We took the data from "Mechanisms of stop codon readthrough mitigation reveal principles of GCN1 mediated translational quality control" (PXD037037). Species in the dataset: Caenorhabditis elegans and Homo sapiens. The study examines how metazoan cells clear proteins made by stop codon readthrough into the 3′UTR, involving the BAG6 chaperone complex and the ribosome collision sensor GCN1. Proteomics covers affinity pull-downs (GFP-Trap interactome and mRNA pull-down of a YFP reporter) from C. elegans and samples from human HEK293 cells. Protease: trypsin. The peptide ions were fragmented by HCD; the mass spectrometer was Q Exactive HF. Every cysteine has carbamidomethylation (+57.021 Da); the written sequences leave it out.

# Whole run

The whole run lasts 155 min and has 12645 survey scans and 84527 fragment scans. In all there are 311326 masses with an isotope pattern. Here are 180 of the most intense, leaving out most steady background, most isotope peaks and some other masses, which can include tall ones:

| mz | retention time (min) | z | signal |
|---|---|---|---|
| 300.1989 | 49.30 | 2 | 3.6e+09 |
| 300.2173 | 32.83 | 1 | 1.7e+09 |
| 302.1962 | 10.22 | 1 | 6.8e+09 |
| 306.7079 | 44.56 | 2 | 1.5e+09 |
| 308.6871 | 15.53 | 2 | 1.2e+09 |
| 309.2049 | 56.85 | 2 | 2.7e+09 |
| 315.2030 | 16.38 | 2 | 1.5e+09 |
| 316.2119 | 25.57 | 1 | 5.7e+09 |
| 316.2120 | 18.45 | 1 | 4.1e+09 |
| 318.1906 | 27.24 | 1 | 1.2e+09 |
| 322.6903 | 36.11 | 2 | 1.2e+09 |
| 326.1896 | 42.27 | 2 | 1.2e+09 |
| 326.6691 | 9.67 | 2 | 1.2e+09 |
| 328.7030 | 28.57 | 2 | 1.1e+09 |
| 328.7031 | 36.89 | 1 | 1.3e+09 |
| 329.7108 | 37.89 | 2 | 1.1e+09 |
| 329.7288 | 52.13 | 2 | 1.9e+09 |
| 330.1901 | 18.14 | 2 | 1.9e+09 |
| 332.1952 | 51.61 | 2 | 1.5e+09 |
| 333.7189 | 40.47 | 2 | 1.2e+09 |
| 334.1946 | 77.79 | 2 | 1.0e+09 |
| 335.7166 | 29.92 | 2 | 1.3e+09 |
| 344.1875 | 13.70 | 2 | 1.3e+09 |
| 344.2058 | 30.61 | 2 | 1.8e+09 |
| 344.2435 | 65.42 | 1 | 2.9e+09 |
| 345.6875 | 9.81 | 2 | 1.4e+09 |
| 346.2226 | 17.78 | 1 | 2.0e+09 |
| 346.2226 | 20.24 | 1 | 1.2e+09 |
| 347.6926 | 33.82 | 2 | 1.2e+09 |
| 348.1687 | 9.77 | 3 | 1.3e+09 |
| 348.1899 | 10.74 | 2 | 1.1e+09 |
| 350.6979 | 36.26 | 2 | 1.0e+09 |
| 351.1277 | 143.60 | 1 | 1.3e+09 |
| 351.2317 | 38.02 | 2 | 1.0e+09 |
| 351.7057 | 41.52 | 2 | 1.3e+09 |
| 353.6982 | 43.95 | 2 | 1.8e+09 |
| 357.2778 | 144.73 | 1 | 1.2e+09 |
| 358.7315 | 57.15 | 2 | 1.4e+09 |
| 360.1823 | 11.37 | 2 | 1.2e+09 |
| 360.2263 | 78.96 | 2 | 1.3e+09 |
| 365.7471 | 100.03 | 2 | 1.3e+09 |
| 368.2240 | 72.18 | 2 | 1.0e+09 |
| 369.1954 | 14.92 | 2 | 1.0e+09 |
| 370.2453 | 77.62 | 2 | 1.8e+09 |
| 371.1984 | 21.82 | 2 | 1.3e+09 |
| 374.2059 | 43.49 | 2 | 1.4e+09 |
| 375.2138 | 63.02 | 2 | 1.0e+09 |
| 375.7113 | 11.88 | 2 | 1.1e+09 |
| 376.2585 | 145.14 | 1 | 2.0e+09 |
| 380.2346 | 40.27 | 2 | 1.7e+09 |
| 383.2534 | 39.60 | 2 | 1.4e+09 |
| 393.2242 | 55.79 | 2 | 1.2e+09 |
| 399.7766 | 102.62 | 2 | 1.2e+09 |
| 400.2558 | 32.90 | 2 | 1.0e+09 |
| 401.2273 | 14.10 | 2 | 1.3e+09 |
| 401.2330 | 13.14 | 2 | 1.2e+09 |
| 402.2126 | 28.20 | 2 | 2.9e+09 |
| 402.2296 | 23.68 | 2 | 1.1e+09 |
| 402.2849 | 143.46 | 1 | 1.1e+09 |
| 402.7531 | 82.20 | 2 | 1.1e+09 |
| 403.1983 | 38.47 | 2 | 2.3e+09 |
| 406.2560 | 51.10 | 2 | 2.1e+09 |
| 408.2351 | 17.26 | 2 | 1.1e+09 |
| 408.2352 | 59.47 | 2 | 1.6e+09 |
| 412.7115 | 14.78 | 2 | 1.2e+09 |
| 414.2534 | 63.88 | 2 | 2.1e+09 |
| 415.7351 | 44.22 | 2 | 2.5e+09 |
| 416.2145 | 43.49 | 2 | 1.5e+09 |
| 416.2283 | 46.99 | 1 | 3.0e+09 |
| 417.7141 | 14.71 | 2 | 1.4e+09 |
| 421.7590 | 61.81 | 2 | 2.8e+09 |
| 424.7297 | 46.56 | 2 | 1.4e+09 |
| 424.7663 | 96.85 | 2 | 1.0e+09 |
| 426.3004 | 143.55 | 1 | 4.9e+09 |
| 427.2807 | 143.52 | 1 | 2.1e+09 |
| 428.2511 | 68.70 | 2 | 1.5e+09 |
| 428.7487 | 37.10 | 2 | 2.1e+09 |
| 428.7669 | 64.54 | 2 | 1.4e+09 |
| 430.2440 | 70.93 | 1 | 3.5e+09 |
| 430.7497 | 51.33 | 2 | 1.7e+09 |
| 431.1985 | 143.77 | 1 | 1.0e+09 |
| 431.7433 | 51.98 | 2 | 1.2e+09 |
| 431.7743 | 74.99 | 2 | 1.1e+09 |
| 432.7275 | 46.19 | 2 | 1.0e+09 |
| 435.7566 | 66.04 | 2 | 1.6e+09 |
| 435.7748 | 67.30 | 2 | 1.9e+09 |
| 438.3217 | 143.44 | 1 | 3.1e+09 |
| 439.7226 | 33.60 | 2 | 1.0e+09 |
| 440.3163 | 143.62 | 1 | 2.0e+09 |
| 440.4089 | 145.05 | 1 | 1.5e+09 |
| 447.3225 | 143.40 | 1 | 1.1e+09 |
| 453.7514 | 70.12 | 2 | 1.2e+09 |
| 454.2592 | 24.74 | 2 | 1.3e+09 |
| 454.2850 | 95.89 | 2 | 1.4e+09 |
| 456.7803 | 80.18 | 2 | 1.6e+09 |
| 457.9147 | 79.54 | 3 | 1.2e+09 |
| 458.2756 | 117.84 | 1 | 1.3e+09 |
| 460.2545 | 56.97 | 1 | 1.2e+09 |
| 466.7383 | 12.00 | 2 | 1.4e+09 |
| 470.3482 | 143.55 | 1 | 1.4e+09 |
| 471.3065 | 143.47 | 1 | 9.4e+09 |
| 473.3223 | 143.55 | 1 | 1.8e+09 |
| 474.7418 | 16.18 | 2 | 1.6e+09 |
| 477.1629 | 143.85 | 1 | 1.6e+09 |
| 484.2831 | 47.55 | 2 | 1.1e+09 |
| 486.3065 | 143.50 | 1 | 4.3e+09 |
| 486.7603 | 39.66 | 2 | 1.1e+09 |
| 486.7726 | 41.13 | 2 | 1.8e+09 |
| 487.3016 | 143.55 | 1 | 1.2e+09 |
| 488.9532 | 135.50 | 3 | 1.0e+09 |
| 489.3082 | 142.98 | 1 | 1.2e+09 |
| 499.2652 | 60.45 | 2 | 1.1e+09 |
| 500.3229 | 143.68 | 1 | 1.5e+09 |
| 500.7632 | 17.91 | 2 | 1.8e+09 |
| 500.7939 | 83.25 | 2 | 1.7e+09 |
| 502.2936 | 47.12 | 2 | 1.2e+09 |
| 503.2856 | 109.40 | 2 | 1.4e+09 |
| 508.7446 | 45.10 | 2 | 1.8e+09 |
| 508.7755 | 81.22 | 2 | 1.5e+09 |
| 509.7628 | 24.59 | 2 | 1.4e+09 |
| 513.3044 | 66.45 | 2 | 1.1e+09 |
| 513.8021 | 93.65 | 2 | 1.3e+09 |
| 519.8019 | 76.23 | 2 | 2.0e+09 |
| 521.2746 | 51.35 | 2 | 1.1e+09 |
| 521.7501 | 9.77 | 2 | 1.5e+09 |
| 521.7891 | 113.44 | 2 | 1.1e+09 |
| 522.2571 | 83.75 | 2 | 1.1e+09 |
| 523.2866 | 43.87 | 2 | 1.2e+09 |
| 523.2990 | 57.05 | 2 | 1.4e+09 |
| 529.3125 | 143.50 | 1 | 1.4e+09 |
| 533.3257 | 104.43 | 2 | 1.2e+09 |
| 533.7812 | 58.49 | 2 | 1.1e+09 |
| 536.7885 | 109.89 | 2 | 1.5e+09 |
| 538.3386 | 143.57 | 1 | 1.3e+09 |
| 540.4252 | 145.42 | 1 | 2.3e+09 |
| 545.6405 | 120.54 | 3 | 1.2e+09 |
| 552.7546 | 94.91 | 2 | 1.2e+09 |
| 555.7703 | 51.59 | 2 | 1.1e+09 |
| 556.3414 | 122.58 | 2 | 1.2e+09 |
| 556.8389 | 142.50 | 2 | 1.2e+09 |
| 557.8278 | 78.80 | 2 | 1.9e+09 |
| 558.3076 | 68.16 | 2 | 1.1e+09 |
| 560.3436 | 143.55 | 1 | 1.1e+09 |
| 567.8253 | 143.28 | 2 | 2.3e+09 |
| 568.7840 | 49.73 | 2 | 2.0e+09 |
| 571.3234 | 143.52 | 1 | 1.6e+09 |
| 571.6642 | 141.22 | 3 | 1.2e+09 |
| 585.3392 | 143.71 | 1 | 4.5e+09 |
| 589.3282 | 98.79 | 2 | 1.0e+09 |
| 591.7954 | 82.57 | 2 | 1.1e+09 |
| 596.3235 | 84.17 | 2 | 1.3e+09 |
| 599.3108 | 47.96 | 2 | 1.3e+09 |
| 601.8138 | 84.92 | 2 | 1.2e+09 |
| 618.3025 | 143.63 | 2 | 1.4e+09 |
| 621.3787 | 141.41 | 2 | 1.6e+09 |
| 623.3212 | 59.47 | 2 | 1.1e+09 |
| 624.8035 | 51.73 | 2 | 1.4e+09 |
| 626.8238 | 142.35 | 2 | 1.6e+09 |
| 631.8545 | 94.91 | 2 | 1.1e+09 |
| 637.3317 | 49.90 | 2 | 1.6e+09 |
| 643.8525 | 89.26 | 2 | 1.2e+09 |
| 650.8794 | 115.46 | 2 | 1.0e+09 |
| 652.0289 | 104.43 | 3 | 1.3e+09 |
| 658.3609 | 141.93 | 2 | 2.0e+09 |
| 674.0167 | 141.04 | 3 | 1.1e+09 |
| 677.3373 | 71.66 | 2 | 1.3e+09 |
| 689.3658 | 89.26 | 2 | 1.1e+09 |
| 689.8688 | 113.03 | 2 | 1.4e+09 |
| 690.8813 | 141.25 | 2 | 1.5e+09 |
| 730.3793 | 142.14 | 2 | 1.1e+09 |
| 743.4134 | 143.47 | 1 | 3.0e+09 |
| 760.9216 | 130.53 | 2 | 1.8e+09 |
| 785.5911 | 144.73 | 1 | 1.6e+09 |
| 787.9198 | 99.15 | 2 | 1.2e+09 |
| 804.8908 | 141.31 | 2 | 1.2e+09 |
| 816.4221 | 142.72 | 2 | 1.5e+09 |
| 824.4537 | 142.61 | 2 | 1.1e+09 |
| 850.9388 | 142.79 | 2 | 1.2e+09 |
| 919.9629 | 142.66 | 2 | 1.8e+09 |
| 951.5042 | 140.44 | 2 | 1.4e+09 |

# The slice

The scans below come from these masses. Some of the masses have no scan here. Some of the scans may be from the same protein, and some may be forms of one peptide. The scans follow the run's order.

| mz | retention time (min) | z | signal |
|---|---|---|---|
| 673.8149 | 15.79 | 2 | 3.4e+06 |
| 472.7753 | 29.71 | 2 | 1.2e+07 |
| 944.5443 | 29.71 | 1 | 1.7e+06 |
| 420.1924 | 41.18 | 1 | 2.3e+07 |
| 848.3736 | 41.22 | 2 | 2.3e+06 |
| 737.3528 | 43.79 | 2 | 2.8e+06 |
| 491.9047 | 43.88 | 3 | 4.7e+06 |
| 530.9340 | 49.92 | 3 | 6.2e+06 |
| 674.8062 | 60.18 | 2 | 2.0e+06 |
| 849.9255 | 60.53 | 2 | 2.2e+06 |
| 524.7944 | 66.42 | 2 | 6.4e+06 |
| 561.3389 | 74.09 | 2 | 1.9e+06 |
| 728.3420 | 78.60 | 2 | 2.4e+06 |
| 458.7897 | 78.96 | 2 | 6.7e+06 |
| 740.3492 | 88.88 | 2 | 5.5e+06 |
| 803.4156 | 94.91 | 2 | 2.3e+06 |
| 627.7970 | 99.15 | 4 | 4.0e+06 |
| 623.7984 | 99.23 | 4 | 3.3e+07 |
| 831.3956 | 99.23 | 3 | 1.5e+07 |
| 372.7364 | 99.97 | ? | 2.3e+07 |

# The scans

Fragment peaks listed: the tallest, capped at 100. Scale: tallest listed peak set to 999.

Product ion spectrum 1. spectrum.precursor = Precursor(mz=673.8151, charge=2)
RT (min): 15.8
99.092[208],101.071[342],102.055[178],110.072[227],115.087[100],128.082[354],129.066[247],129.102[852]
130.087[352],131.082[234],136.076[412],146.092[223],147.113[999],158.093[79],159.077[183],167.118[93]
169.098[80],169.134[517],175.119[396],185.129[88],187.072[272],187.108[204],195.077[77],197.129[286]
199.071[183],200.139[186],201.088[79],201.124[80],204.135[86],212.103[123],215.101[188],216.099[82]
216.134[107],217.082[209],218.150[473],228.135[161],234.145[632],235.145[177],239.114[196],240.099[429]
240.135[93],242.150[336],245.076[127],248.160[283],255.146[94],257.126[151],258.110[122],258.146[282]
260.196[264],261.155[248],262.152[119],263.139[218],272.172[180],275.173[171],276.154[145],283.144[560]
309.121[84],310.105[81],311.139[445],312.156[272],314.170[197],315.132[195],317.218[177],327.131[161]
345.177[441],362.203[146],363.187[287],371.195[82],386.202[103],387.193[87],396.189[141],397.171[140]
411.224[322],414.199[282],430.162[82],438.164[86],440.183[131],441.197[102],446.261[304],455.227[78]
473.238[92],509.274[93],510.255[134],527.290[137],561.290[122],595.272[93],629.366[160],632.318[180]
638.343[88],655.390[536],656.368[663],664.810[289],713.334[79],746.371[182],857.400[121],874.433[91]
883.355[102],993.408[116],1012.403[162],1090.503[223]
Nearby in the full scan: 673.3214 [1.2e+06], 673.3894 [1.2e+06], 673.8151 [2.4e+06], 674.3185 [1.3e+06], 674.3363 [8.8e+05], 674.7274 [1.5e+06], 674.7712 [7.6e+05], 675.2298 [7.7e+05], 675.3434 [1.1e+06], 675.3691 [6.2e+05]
Best hit: QQSEQNADEVAK, very high
Source protein: RRM domain-containing protein (rnp-8, O61711)
Labelled peaks: 147.113 is y1, 218.150 is y2, 317.218 is y3, 446.261 is y4, 561.290 is y5, 632.318 is y6, 746.371 is y7, 874.433 is y8, 1090.503 is y10, 257.126 is b2, 129.102 is y1-H2O, 130.087 is y1-NH3, 200.139 is y2-H2O, 201.124 is y2-NH3, 857.400 is y8-NH3, 239.114 is b2-H2O, 240.099 is b2-NH3, 327.131 is b3-NH3, 883.355 is b8-H2O, 1012.403 is b9-H2O, 101.071 is a1, 664.810 is parent-H2O(2+), 102.055 is Imm-E

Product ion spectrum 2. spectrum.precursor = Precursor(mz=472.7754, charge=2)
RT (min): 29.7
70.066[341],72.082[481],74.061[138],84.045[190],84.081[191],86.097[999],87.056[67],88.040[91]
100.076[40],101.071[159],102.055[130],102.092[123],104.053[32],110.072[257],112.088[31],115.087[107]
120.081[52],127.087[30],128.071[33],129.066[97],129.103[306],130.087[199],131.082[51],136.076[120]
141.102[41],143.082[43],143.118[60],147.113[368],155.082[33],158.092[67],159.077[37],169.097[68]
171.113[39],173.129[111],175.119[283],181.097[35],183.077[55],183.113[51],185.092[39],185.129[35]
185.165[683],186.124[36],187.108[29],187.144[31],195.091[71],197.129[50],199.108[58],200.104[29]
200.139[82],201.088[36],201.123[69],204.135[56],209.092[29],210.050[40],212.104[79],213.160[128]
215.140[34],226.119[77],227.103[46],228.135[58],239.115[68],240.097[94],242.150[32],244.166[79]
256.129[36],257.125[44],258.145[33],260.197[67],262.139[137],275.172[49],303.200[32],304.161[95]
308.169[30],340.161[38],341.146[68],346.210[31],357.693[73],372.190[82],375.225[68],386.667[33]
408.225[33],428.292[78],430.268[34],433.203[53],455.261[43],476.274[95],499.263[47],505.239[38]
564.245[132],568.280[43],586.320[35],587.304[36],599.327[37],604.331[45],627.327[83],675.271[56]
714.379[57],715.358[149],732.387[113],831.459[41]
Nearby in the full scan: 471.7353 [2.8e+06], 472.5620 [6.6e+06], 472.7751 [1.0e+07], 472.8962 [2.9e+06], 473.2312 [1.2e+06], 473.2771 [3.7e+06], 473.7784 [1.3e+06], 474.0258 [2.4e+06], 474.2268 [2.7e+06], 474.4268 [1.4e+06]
Best hit: LVQQTIDK, very high
Source protein: Pumilio domain-containing protein 5 (puf-5, Q20757)
Labelled peaks: 147.113 is y1, 262.139 is y2, 375.225 is y3, 476.274 is y4, 604.331 is y5, 732.387 is y6, 831.459 is y7, 213.160 is b2, 129.103 is y1-H2O, 130.087 is y1-NH3, 586.320 is y5-H2O, 587.304 is y5-NH3, 714.379 is y6-H2O, 715.358 is y6-NH3, 357.693 is y6-H2O(2+), 185.165 is a2, 72.082 is Imm-V, 74.061 is Imm-T, 84.045 is Imm-Q-NH3, 84.081 is Imm-K-NH3, 86.097 is Imm-L/I, 88.040 is Imm-D, 101.071 is Imm-Q

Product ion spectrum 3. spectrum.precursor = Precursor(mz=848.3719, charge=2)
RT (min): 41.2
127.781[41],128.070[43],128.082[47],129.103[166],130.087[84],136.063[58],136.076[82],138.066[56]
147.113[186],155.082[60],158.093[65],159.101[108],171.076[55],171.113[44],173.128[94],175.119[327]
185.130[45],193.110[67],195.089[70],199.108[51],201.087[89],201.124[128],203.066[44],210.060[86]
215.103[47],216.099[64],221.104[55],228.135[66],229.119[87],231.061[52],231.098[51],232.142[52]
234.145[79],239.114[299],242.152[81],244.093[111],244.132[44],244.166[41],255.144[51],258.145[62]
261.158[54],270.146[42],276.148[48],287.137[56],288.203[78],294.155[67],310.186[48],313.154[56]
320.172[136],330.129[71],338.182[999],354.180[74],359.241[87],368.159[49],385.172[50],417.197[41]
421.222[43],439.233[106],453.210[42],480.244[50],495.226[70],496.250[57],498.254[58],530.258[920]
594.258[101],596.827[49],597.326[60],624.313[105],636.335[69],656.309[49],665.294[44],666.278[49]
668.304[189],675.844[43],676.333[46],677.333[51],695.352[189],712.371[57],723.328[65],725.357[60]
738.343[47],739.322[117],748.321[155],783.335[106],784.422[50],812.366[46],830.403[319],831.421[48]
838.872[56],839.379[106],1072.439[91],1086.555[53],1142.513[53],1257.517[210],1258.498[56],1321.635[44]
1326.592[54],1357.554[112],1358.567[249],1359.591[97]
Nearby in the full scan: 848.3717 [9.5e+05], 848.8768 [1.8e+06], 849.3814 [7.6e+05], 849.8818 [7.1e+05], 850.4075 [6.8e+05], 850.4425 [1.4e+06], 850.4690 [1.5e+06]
Best hit: VTHTGQAW(diox)DQSDYR, high
Source protein: Probable NADH dehydrogenase [ubiquinone] iron-sulfur protein 6, mitochondrial (nduf-6, Q19724)
Labelled peaks: 175.119 is y1, 453.210 is y3, 668.304 is y5, 783.335 is y6, 1072.439 is y8, 1257.517 is y10, 748.321 is y12(2+), 201.124 is b2, 338.182 is b3, 439.233 is b4, 496.250 is b5, 624.313 is b6, 695.352 is b7, 1358.567 is b12, 158.093 is y1-NH3, 739.322 is y12-H2O(2+), 320.172 is b3-H2O, 421.222 is b4-H2O, 677.333 is b7-H2O, 173.128 is a2, 310.186 is a3, 839.379 is parent-H2O(2+), 287.137 is internal TGQ, 136.076 is Imm-Y

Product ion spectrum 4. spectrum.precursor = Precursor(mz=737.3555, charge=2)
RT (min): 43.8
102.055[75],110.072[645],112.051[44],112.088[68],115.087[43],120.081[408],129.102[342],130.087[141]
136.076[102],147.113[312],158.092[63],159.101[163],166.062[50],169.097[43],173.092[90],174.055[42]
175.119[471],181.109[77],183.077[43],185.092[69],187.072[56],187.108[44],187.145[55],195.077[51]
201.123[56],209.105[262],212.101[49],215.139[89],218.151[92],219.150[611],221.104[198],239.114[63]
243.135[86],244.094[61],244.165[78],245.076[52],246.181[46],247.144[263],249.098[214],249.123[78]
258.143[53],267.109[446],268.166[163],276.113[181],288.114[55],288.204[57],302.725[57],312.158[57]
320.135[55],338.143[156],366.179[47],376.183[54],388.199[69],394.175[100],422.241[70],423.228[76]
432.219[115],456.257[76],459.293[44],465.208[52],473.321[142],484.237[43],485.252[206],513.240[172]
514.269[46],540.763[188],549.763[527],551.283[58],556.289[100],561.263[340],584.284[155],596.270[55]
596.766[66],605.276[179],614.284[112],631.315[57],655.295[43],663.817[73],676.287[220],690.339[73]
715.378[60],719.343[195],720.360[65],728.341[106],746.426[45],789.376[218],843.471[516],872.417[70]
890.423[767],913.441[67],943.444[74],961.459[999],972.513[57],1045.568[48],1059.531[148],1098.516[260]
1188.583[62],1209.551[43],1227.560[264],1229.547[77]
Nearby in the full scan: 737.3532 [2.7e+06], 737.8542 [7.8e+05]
Best hit: FVEHATLDEQER, very high
Source protein: Pumilio domain-containing protein 5 (puf-5, Q20757)
Labelled peaks: 175.119 is y1, 432.219 is y3, 561.263 is y4, 676.287 is y5, 789.376 is y6, 890.423 is y7, 961.459 is y8, 1098.516 is y9, 549.763 is y9(2+), 1227.560 is y10, 614.284 is y10(2+), 663.817 is y11(2+), 247.144 is b2, 376.183 is b3, 584.284 is b5, 913.441 is b8, 158.092 is y1-NH3, 872.417 is y7-H2O, 943.444 is y8-H2O, 540.763 is y9-H2O(2+), 1209.551 is y10-H2O, 605.276 is y10-H2O(2+), 219.150 is a2, 556.289 is a5, 728.341 is parent-H2O(2+), 173.092 is internal AT, 181.109 is internal HA-CO, 187.145 is internal TL-CO, 209.105 is internal HA, 215.139 is internal TL, 239.114 is internal EH-CO, 245.076 is internal DE, 249.098 is internal EH-H2O, 267.109 is internal EH, 366.179 is internal VEH, 102.055 is Imm-E, 110.072 is Imm-H, 112.088 is Imm-R-NH3, 120.081 is Imm-F

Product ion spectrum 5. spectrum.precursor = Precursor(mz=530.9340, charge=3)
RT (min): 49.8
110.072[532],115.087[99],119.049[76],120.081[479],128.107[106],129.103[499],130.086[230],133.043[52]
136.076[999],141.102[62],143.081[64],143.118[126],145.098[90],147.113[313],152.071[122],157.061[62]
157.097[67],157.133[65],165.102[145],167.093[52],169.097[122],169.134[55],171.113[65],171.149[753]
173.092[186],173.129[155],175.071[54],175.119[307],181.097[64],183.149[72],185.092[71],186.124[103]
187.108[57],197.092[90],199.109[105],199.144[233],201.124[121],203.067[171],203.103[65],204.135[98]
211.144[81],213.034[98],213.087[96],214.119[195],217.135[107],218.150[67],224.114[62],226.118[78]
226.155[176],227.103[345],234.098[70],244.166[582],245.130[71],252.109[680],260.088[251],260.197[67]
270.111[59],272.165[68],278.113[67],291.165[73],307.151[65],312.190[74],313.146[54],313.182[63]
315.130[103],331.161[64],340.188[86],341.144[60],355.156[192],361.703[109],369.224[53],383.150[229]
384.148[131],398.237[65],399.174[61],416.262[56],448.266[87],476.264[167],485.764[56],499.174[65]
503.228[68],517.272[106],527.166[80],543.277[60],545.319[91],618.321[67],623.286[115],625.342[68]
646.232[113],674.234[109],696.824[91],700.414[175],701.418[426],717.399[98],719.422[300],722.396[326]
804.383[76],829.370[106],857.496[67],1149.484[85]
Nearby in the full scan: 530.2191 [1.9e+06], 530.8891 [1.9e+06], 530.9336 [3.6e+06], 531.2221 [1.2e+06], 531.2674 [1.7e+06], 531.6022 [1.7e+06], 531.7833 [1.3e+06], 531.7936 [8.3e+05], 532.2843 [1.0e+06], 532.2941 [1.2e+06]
Best hit: VVFCDGGHPALGHPK, very high
Source protein: Probable NADH dehydrogenase [ubiquinone] iron-sulfur protein 6, mitochondrial (nduf-6, Q19724)
Labelled peaks: 147.113 is y1, 244.166 is y2, 719.422 is y7, 485.764 is y10(2+), 543.277 is y11(2+), 696.824 is y13(2+), 199.144 is b2, 129.103 is y1-H2O, 130.086 is y1-NH3, 226.155 is y2-H2O, 171.149 is a2, 252.109 is internal GGH, 476.264 is internal PALGH, 110.072 is Imm-H, 120.081 is Imm-F, 133.043 is Imm-C(cam)

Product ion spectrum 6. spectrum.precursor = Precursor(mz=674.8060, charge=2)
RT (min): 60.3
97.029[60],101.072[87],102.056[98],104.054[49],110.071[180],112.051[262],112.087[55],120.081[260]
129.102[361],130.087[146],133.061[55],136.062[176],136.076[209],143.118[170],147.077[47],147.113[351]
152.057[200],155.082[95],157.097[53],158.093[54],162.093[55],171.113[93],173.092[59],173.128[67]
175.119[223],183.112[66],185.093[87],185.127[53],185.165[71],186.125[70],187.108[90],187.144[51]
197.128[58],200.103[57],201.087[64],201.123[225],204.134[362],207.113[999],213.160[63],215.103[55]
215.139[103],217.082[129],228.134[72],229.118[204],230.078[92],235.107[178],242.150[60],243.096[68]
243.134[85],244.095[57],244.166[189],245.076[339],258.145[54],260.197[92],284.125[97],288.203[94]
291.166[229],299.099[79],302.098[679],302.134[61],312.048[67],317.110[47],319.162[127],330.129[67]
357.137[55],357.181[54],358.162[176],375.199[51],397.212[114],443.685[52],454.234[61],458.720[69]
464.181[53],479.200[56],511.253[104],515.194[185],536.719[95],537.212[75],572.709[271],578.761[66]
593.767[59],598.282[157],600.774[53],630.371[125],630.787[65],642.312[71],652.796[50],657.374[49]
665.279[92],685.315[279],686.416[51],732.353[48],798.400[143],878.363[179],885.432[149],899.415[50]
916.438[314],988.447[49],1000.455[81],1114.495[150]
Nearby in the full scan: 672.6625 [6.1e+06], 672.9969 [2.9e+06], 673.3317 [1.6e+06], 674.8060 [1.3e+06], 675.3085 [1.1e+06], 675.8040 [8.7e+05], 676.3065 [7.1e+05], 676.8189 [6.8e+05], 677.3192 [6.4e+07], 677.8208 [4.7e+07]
Best hit: SFNDSLSSGYSGK, very high
Source protein: Pharynx and intestine in excess protein 1 (pie-1, Q94131)
Labelled peaks: 147.113 is y1, 204.134 is y2, 291.166 is y3, 454.234 is y4, 511.253 is y5, 598.282 is y6, 685.315 is y7, 798.400 is y8, 885.432 is y9, 1000.455 is y10, 1114.495 is y11, 235.107 is b2, 464.181 is b4, 129.102 is y1-H2O, 130.087 is y1-NH3, 186.125 is y2-H2O, 187.108 is y2-NH3, 878.363 is b9-NH3, 207.113 is a2, 299.099 is internal NDS-H2O, 317.110 is internal NDS, 120.081 is Imm-F, 136.076 is Imm-Y

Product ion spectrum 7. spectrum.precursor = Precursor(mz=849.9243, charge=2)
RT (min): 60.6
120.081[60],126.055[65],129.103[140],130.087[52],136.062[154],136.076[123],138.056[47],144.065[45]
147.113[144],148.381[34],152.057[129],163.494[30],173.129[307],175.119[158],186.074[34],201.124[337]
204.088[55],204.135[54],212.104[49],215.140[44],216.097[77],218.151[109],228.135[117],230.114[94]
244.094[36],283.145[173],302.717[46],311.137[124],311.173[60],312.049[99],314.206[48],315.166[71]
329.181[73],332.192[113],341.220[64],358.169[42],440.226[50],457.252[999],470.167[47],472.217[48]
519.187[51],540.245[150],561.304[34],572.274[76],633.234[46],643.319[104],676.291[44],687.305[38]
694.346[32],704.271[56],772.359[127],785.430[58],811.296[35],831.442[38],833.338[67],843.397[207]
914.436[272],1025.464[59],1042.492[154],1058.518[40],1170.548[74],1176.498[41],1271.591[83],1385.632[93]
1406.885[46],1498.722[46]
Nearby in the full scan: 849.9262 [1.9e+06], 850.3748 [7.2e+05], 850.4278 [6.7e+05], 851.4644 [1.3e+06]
Best hit: TVLNTQQAAEADPANR, very high
Source protein: Mitoferrin (mfn-1, Q23125)
Labelled peaks: 175.119 is y1, 457.252 is y4, 572.274 is y5, 643.319 is y6, 772.359 is y7, 843.397 is y8, 914.436 is y9, 1042.492 is y10, 1170.548 is y11, 1271.591 is y12, 1385.632 is y13, 1498.722 is y14, 201.124 is b2, 314.206 is b3, 440.226 is y4-NH3, 1025.464 is y10-NH3, 173.129 is a2, 212.104 is internal TQ-H2O, 216.097 is internal NT, 228.135 is internal LN, 230.114 is internal TQ, 311.173 is internal LNT-H2O, 329.181 is internal LNT, 472.217 is internal NTQQ

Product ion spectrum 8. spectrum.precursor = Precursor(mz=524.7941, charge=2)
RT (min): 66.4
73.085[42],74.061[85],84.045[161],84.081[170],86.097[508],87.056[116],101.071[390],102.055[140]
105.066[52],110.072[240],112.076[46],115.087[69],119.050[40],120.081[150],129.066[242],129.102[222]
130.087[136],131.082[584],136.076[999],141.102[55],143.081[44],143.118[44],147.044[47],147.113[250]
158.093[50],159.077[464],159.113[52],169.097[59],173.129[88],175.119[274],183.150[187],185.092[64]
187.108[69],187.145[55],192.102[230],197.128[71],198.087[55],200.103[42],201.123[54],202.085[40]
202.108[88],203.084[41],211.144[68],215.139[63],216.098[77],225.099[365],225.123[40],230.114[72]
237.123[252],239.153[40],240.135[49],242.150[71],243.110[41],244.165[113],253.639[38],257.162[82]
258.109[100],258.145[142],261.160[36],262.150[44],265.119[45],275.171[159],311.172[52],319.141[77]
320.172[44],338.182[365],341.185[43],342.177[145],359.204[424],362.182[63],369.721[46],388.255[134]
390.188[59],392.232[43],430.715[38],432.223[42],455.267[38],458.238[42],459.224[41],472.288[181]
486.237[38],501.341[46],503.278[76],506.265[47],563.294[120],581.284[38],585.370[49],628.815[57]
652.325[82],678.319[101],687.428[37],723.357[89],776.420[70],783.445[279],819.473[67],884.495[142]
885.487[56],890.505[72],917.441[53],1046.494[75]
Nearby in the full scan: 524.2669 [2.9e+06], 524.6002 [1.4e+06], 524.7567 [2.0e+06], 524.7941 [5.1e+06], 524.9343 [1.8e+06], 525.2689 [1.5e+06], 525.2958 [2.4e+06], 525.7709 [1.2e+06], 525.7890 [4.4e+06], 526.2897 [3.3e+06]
Best hit: SAAGNFIIQK, very high
Source protein: Pumilio domain-containing protein 5 (puf-5, Q20757)
Labelled peaks: 147.113 is y1, 275.171 is y2, 388.255 is y3, 501.341 is y4, 819.473 is y7, 890.505 is y8, 159.077 is b2, 230.114 is b3, 129.102 is y1-H2O, 130.087 is y1-NH3, 257.162 is y2-H2O, 258.145 is y2-NH3, 131.082 is a2, 200.103 is internal AAG, 243.110 is internal AGN, 319.141 is internal GNF, 432.223 is internal GNFI, 84.045 is Imm-Q-NH3, 84.081 is Imm-K-NH3, 86.097 is Imm-L/I, 87.056 is Imm-N, 101.071 is Imm-Q, 120.081 is Imm-F

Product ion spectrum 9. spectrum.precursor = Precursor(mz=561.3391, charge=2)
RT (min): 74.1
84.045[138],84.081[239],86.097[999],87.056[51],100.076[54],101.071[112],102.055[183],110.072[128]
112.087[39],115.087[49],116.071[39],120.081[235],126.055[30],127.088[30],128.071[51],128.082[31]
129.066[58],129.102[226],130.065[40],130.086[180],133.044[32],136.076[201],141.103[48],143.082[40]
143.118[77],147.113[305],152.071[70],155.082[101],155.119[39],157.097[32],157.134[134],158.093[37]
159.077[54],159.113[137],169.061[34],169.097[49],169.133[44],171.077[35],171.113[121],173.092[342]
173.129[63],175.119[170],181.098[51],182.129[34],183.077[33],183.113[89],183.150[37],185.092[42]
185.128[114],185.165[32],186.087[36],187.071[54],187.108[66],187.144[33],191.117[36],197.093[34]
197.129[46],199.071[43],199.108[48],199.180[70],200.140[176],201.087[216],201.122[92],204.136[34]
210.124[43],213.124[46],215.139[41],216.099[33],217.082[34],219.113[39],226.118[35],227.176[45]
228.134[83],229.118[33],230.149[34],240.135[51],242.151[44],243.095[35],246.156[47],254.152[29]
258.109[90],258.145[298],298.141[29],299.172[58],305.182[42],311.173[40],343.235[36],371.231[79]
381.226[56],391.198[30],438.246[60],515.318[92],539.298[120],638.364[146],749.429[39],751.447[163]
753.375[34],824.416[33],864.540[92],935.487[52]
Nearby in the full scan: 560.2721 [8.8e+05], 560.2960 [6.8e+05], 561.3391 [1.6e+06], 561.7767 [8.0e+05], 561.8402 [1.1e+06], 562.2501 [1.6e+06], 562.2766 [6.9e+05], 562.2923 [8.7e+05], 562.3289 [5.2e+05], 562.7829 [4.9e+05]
Best hit: LGSLNKFKSK, very low
Source protein: Putative ATP-dependent RNA helicase T26G10.1 (T26G10.1, P34580), if the peptide is right
Labelled peaks: 147.113 is y1, 751.447 is y6, 171.113 is b2, 258.145 is b3, 371.231 is b4, 129.102 is y1-H2O, 130.086 is y1-NH3, 240.135 is b3-H2O, 143.118 is a2, 230.149 is a3, 343.235 is a4, 84.081 is Imm-K-NH3, 86.097 is Imm-L/I, 87.056 is Imm-N, 120.081 is Imm-F

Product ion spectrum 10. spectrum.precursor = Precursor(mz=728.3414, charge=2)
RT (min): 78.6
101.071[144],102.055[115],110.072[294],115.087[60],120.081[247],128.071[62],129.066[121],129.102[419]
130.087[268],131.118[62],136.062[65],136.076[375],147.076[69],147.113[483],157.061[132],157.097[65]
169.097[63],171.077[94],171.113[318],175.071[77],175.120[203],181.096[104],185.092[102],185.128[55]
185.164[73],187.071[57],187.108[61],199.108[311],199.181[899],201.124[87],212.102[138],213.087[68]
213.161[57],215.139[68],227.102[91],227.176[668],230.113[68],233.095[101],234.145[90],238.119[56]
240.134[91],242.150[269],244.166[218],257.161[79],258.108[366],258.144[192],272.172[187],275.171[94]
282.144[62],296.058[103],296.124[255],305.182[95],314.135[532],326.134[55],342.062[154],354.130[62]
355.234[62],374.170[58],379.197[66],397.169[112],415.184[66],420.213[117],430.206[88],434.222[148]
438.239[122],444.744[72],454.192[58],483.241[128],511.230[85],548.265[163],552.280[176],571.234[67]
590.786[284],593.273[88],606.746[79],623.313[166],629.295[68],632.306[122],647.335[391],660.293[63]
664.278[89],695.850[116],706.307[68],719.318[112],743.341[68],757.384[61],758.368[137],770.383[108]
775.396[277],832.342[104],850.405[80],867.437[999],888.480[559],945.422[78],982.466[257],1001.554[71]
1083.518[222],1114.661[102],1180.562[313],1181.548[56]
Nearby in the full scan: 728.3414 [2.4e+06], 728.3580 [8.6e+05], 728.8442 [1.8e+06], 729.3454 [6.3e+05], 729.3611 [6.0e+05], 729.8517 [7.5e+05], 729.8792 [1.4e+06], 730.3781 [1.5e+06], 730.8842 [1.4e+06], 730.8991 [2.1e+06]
Best hit: SSTPTDPFANYQK, very high
Source protein: RRM domain-containing protein (rnp-8, O61711)
Labelled peaks: 147.113 is y1, 275.171 is y2, 438.239 is y3, 552.280 is y4, 623.313 is y5, 770.383 is y6, 867.437 is y7, 434.222 is y7(2+), 982.466 is y8, 1083.518 is y9, 1180.562 is y10, 590.786 is y10(2+), 175.071 is b2, 129.102 is y1-H2O, 130.087 is y1-NH3, 257.161 is y2-H2O, 258.144 is y2-NH3, 850.405 is y7-NH3, 632.306 is y11-H2O(2+), 157.061 is b2-H2O, 258.108 is b3-H2O, 571.234 is b6-H2O, 147.076 is a2, 296.124 is internal PTD-H2O, 314.135 is internal PTD, 415.184 is internal TPTD, 430.206 is internal PFAN, 593.273 is internal PFANY, 629.295 is internal PTDPFA, 101.071 is Imm-Q, 120.081 is Imm-F, 136.076 is Imm-Y

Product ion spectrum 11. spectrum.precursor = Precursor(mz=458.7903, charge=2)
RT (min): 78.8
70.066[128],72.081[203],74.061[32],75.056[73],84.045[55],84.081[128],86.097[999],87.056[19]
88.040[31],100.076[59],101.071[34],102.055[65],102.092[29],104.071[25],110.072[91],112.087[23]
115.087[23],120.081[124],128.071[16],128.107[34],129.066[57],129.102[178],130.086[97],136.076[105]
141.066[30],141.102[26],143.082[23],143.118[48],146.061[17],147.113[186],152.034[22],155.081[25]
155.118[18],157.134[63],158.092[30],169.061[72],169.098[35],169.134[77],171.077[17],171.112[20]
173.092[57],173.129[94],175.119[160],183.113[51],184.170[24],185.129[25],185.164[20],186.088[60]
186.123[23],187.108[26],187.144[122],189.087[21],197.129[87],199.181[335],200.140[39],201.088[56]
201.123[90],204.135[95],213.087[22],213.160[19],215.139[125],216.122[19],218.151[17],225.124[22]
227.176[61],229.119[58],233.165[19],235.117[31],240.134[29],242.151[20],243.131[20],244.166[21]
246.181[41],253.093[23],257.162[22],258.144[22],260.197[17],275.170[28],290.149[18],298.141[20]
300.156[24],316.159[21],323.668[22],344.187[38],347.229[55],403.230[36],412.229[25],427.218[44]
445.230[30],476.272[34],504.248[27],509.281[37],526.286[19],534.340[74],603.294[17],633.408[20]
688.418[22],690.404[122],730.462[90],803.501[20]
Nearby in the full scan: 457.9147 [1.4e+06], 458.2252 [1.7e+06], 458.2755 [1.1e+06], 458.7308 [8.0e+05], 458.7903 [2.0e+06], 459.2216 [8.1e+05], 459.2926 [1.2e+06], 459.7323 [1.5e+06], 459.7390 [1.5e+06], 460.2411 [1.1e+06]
Best hit: LITIETVK, very high
Source protein: DUF7596 domain-containing protein (C01B10.11, Q3Y3Z9)
Labelled peaks: 147.113 is y1, 246.181 is y2, 347.229 is y3, 476.272 is y4, 690.404 is y6, 227.176 is b2, 129.102 is y1-H2O, 130.086 is y1-NH3, 199.181 is a2, 445.230 is internal TIET, 72.081 is Imm-V, 74.061 is Imm-T, 84.045 is Imm-E-H2O, 84.081 is Imm-K-NH3, 86.097 is Imm-L/I, 102.055 is Imm-E

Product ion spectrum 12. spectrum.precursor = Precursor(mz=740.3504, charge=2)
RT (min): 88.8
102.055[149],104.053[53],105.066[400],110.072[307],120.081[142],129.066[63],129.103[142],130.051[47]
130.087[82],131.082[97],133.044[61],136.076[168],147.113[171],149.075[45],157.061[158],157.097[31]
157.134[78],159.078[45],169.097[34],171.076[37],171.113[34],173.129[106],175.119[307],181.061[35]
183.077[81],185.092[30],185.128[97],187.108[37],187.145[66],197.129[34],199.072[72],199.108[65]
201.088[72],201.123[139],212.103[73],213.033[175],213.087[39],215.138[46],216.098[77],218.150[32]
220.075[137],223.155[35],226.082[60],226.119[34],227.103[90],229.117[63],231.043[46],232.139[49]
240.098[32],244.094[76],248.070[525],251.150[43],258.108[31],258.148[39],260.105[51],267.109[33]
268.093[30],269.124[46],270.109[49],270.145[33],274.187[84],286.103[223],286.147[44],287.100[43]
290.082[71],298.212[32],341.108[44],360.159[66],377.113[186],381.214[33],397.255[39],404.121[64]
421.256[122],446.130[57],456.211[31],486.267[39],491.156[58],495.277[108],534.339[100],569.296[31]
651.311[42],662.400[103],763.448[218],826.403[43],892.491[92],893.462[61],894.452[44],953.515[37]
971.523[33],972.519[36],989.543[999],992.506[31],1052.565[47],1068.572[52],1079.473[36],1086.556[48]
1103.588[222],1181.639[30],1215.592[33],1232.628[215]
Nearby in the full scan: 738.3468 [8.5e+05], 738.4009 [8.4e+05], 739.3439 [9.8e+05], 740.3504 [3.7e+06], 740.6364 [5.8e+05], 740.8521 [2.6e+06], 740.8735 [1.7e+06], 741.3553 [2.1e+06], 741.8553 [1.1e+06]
Best hit: SCENPETQLFVR, very high
Source protein: Eukaryotic translation initiation factor 5 (C37C3.2, Q22918)
Labelled peaks: 175.119 is y1, 274.187 is y2, 421.256 is y3, 534.339 is y4, 662.400 is y5, 763.448 is y6, 892.491 is y7, 989.543 is y8, 495.277 is y8(2+), 1103.588 is y9, 1232.628 is y10, 248.070 is b2, 377.113 is b3, 491.156 is b4, 971.523 is y8-H2O, 972.519 is y8-NH3, 486.267 is y8-H2O(2+), 1086.556 is y9-NH3, 1215.592 is y10-NH3, 220.075 is a2, 199.108 is internal PE-CO, 212.103 is internal NP, 216.098 is internal EN-CO, 226.082 is internal EN-H2O, 227.103 is internal PE, 244.094 is internal EN, 290.082 is internal CE, 404.121 is internal CEN, 456.211 is internal PETQ, 569.296 is internal PETQL, 102.055 is Imm-E, 120.081 is Imm-F, 133.044 is Imm-C(cam)

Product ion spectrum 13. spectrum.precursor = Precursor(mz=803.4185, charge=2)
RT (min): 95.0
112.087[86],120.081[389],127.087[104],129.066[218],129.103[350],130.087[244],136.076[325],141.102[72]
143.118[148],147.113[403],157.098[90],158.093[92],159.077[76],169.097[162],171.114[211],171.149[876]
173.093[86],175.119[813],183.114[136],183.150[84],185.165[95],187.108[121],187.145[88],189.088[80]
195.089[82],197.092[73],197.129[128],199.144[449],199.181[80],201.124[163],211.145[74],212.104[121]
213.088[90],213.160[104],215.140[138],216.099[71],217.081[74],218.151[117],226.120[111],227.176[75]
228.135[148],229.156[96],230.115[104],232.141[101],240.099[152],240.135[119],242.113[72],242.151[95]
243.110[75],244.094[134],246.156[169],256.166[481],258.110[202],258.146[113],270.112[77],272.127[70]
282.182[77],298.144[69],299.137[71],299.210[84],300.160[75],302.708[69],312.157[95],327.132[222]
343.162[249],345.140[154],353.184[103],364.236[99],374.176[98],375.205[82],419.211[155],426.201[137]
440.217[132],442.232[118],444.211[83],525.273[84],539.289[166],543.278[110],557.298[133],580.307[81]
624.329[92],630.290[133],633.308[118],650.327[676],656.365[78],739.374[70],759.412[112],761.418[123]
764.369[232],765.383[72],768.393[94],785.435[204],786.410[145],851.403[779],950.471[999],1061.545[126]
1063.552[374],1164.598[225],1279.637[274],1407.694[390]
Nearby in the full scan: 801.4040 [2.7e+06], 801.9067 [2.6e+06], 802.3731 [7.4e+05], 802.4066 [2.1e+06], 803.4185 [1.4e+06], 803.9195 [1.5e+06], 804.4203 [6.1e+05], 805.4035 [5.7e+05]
Best hit: VVGADTIVSNPGSFSR, very high
Source protein: Probable DNA polymerase epsilon subunit 2 (pole-2, Q19196)
Labelled peaks: 175.119 is y1, 650.327 is y6, 764.369 is y7, 851.403 is y8, 426.201 is y8(2+), 950.471 is y9, 1063.552 is y10, 1164.598 is y11, 1279.637 is y12, 1407.694 is y14, 199.144 is b2, 256.166 is b3, 442.232 is b5, 543.278 is b6, 656.365 is b7, 158.093 is y1-NH3, 525.273 is b6-H2O, 171.149 is a2, 129.066 is internal GA, 129.103 is internal VG-CO, 157.098 is internal VG, 169.097 is internal VS-H2O, 185.165 is internal IV-CO, 187.108 is internal VS, 187.145 is internal TI-CO, 189.088 is internal DT-CO, 197.129 is internal TI-H2O, 212.104 is internal NP, 213.160 is internal IV, 215.140 is internal TI, 217.081 is internal DT, 228.135 is internal VGA, 242.113 is internal PGS, 244.094 is internal GAD, 299.137 is internal SNP, 343.162 is internal VGAD, 345.140 is internal GADT, 112.087 is Imm-R-NH3, 120.081 is Imm-F

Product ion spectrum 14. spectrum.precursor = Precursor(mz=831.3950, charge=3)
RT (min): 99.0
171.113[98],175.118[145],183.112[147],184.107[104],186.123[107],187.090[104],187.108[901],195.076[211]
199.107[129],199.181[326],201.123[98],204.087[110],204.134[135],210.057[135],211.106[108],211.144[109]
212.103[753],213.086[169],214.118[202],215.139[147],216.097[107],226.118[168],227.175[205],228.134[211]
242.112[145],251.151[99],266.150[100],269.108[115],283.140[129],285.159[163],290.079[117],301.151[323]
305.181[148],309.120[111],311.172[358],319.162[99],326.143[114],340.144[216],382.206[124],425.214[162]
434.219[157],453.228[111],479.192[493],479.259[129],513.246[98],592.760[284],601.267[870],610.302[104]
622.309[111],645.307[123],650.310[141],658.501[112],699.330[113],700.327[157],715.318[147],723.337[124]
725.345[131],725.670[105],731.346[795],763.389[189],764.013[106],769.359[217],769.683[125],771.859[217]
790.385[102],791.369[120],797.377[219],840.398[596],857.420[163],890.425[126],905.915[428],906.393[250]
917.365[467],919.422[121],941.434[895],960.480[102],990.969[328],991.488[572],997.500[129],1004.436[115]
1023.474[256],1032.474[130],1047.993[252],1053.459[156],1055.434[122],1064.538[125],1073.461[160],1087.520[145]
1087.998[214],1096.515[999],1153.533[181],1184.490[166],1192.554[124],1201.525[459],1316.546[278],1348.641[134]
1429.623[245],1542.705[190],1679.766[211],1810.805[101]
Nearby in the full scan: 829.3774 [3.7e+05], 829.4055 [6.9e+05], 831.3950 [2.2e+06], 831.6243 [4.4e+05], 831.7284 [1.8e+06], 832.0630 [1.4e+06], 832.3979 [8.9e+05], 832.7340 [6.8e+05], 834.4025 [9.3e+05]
Best hit: SVNPNVAMHLIDQRPPEDCGDK, very high
Source protein: Probable NADH dehydrogenase [ubiquinone] iron-sulfur protein 6, mitochondrial (nduf-6, Q19724)
Labelled peaks: 319.162 is y3, 479.192 is y4, 917.365 is y8, 1073.461 is y9, 1201.525 is y10, 601.267 is y10(2+), 1316.546 is y11, 1429.623 is y12, 715.318 is y12(2+), 1542.705 is y13, 771.859 is y13(2+), 1679.766 is y14, 840.398 is y14(2+), 1810.805 is y15, 905.915 is y15(2+), 941.434 is y16(2+), 990.969 is y17(2+), 1047.993 is y18(2+), 1096.515 is y19(2+), 731.346 is y19(3+), 1153.533 is y20(2+), 769.359 is y20(3+), 187.108 is b2, 301.151 is b3, 1087.520 is b19(2+), 1184.490 is y10-NH3, 592.760 is y10-NH3(2+), 1087.998 is y19-NH3(2+), 283.140 is b3-H2O, 171.113 is internal VA, 184.107 is internal NP-CO, 186.123 is internal VN-CO, 199.181 is internal LI-CO, 212.103 is internal NP, 214.118 is internal VN, 227.175 is internal LI, 251.151 is internal HL, 269.108 is internal MH, 311.172 is internal VNP, 326.143 is internal NPN, 340.144 is internal AMH, 382.206 is internal PNVA, 425.214 is internal VNPN, 453.228 is internal AMHL, 479.259 is internal HLID, 513.246 is internal PNVAM, 650.310 is internal PNVAMH

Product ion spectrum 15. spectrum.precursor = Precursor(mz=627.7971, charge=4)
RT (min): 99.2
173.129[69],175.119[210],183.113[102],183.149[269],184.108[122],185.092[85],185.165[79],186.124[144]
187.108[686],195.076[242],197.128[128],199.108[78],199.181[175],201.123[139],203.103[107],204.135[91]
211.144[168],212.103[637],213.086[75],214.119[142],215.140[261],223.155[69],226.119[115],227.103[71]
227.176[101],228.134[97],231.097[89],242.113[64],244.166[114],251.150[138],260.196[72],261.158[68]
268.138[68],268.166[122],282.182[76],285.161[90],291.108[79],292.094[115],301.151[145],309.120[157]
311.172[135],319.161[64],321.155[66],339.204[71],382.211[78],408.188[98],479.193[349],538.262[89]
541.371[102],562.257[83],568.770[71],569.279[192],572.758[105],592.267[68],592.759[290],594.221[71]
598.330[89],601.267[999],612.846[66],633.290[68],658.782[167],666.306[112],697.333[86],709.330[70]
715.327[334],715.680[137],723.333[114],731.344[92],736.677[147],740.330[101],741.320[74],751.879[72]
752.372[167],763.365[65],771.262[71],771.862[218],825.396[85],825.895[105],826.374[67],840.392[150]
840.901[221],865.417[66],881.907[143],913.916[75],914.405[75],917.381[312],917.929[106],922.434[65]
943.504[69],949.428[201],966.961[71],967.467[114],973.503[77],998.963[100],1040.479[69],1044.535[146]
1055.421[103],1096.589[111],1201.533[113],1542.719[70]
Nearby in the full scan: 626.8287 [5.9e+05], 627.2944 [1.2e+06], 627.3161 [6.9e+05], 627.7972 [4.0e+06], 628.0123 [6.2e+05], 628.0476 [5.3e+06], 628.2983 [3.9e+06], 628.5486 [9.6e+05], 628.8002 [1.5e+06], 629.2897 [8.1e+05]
Compared with scan 14, the neutral mass is about 16.00 Da heavier. The peaks in common include scan 14's y4, y8, y10, y10(2+), y12(2+), y13, y13(2+) and y14(2+). Shifted by that mass, divided by the ion's charge: that scan's y15(2+) to 913.916, y16(2+) to 949.428, y17(2+) to 998.963, y19(3+) to 736.677.
Best hit: SVNPNVAM(ox)HLIDQRPPEDCGDK, very high
Source protein: Probable NADH dehydrogenase [ubiquinone] iron-sulfur protein 6, mitochondrial (nduf-6, Q19724)
Labelled peaks: 319.161 is y3, 479.193 is y4, 594.221 is y5, 917.381 is y8, 1201.533 is y10, 601.267 is y10(2+), 658.782 is y11(2+), 715.327 is y12(2+), 1542.719 is y13, 771.862 is y13(2+), 840.392 is y14(2+), 913.916 is y15(2+), 949.428 is y16(2+), 633.290 is y16(3+), 998.963 is y17(2+), 666.306 is y17(3+), 736.677 is y19(3+), 187.108 is b2, 301.151 is b3, 231.097 is y4-H2O(2+), 592.267 is y10-H2O(2+), 592.759 is y10-NH3(2+), 763.365 is y13-NH3(2+), 881.907 is y15-CH4SO(2+), 966.961 is y17-CH4SO(2+), 311.172 is internal VNP, 382.211 is internal PNVA, 967.467 is y17-CH4SO(2+) M+1

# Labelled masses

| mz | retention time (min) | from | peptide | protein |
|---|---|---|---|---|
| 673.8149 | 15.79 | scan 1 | QQSEQNADEVAK | rnp-8 |
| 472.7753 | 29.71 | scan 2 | LVQQTIDK | puf-5 |
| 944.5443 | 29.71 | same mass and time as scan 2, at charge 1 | LVQQTIDK | puf-5 |
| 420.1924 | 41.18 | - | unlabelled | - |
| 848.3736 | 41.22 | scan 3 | VTHTGQAW(diox)DQSDYR | nduf-6 |
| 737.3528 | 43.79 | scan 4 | FVEHATLDEQER | puf-5 |
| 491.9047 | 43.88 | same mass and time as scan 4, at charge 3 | FVEHATLDEQER | puf-5 |
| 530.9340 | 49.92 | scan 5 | VVFCDGGHPALGHPK | nduf-6 |
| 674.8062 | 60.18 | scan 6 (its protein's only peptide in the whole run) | SFNDSLSSGYSGK | pie-1 (rests on one peptide) |
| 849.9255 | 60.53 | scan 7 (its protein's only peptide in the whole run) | TVLNTQQAAEADPANR | mfn-1 (rests on one peptide) |
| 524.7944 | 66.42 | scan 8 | SAAGNFIIQK | puf-5 |
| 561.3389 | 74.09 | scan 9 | LGSLNKFKSK (only a guess) | T26G10.1, if the peptide is right |
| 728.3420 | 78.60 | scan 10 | SSTPTDPFANYQK | rnp-8 |
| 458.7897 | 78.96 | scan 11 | LITIETVK | C01B10.11 |
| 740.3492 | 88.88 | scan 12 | SCENPETQLFVR | C37C3.2 |
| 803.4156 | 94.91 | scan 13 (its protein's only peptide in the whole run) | VVGADTIVSNPGSFSR | pole-2 (rests on one peptide) |
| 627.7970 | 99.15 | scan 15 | SVNPNVAM(ox)HLIDQRPPEDCGDK | nduf-6 |
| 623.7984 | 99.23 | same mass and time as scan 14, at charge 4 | SVNPNVAMHLIDQRPPEDCGDK | nduf-6 |
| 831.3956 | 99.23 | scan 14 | SVNPNVAMHLIDQRPPEDCGDK | nduf-6 |
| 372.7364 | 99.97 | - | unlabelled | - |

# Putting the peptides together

- Scans 1 and 10: 2 peptides of RRM domain-containing protein (rnp-8, O61711). These scans cover residues 216-228 and 291-302 of its 583 residues.
- Scans 2, 4 and 8: 3 peptides of Pumilio domain-containing protein 5 (puf-5, Q20757). These scans cover residues 199-220 and 317-324 of its 553 residues.
- Scans 3, 5, 14 and 15: 3 peptides of Probable NADH dehydrogenase [ubiquinone] iron-sulfur protein 6, mitochondrial (nduf-6, Q19724). These scans cover residues 42-55, 65-86 and 88-102 of its 140 residues.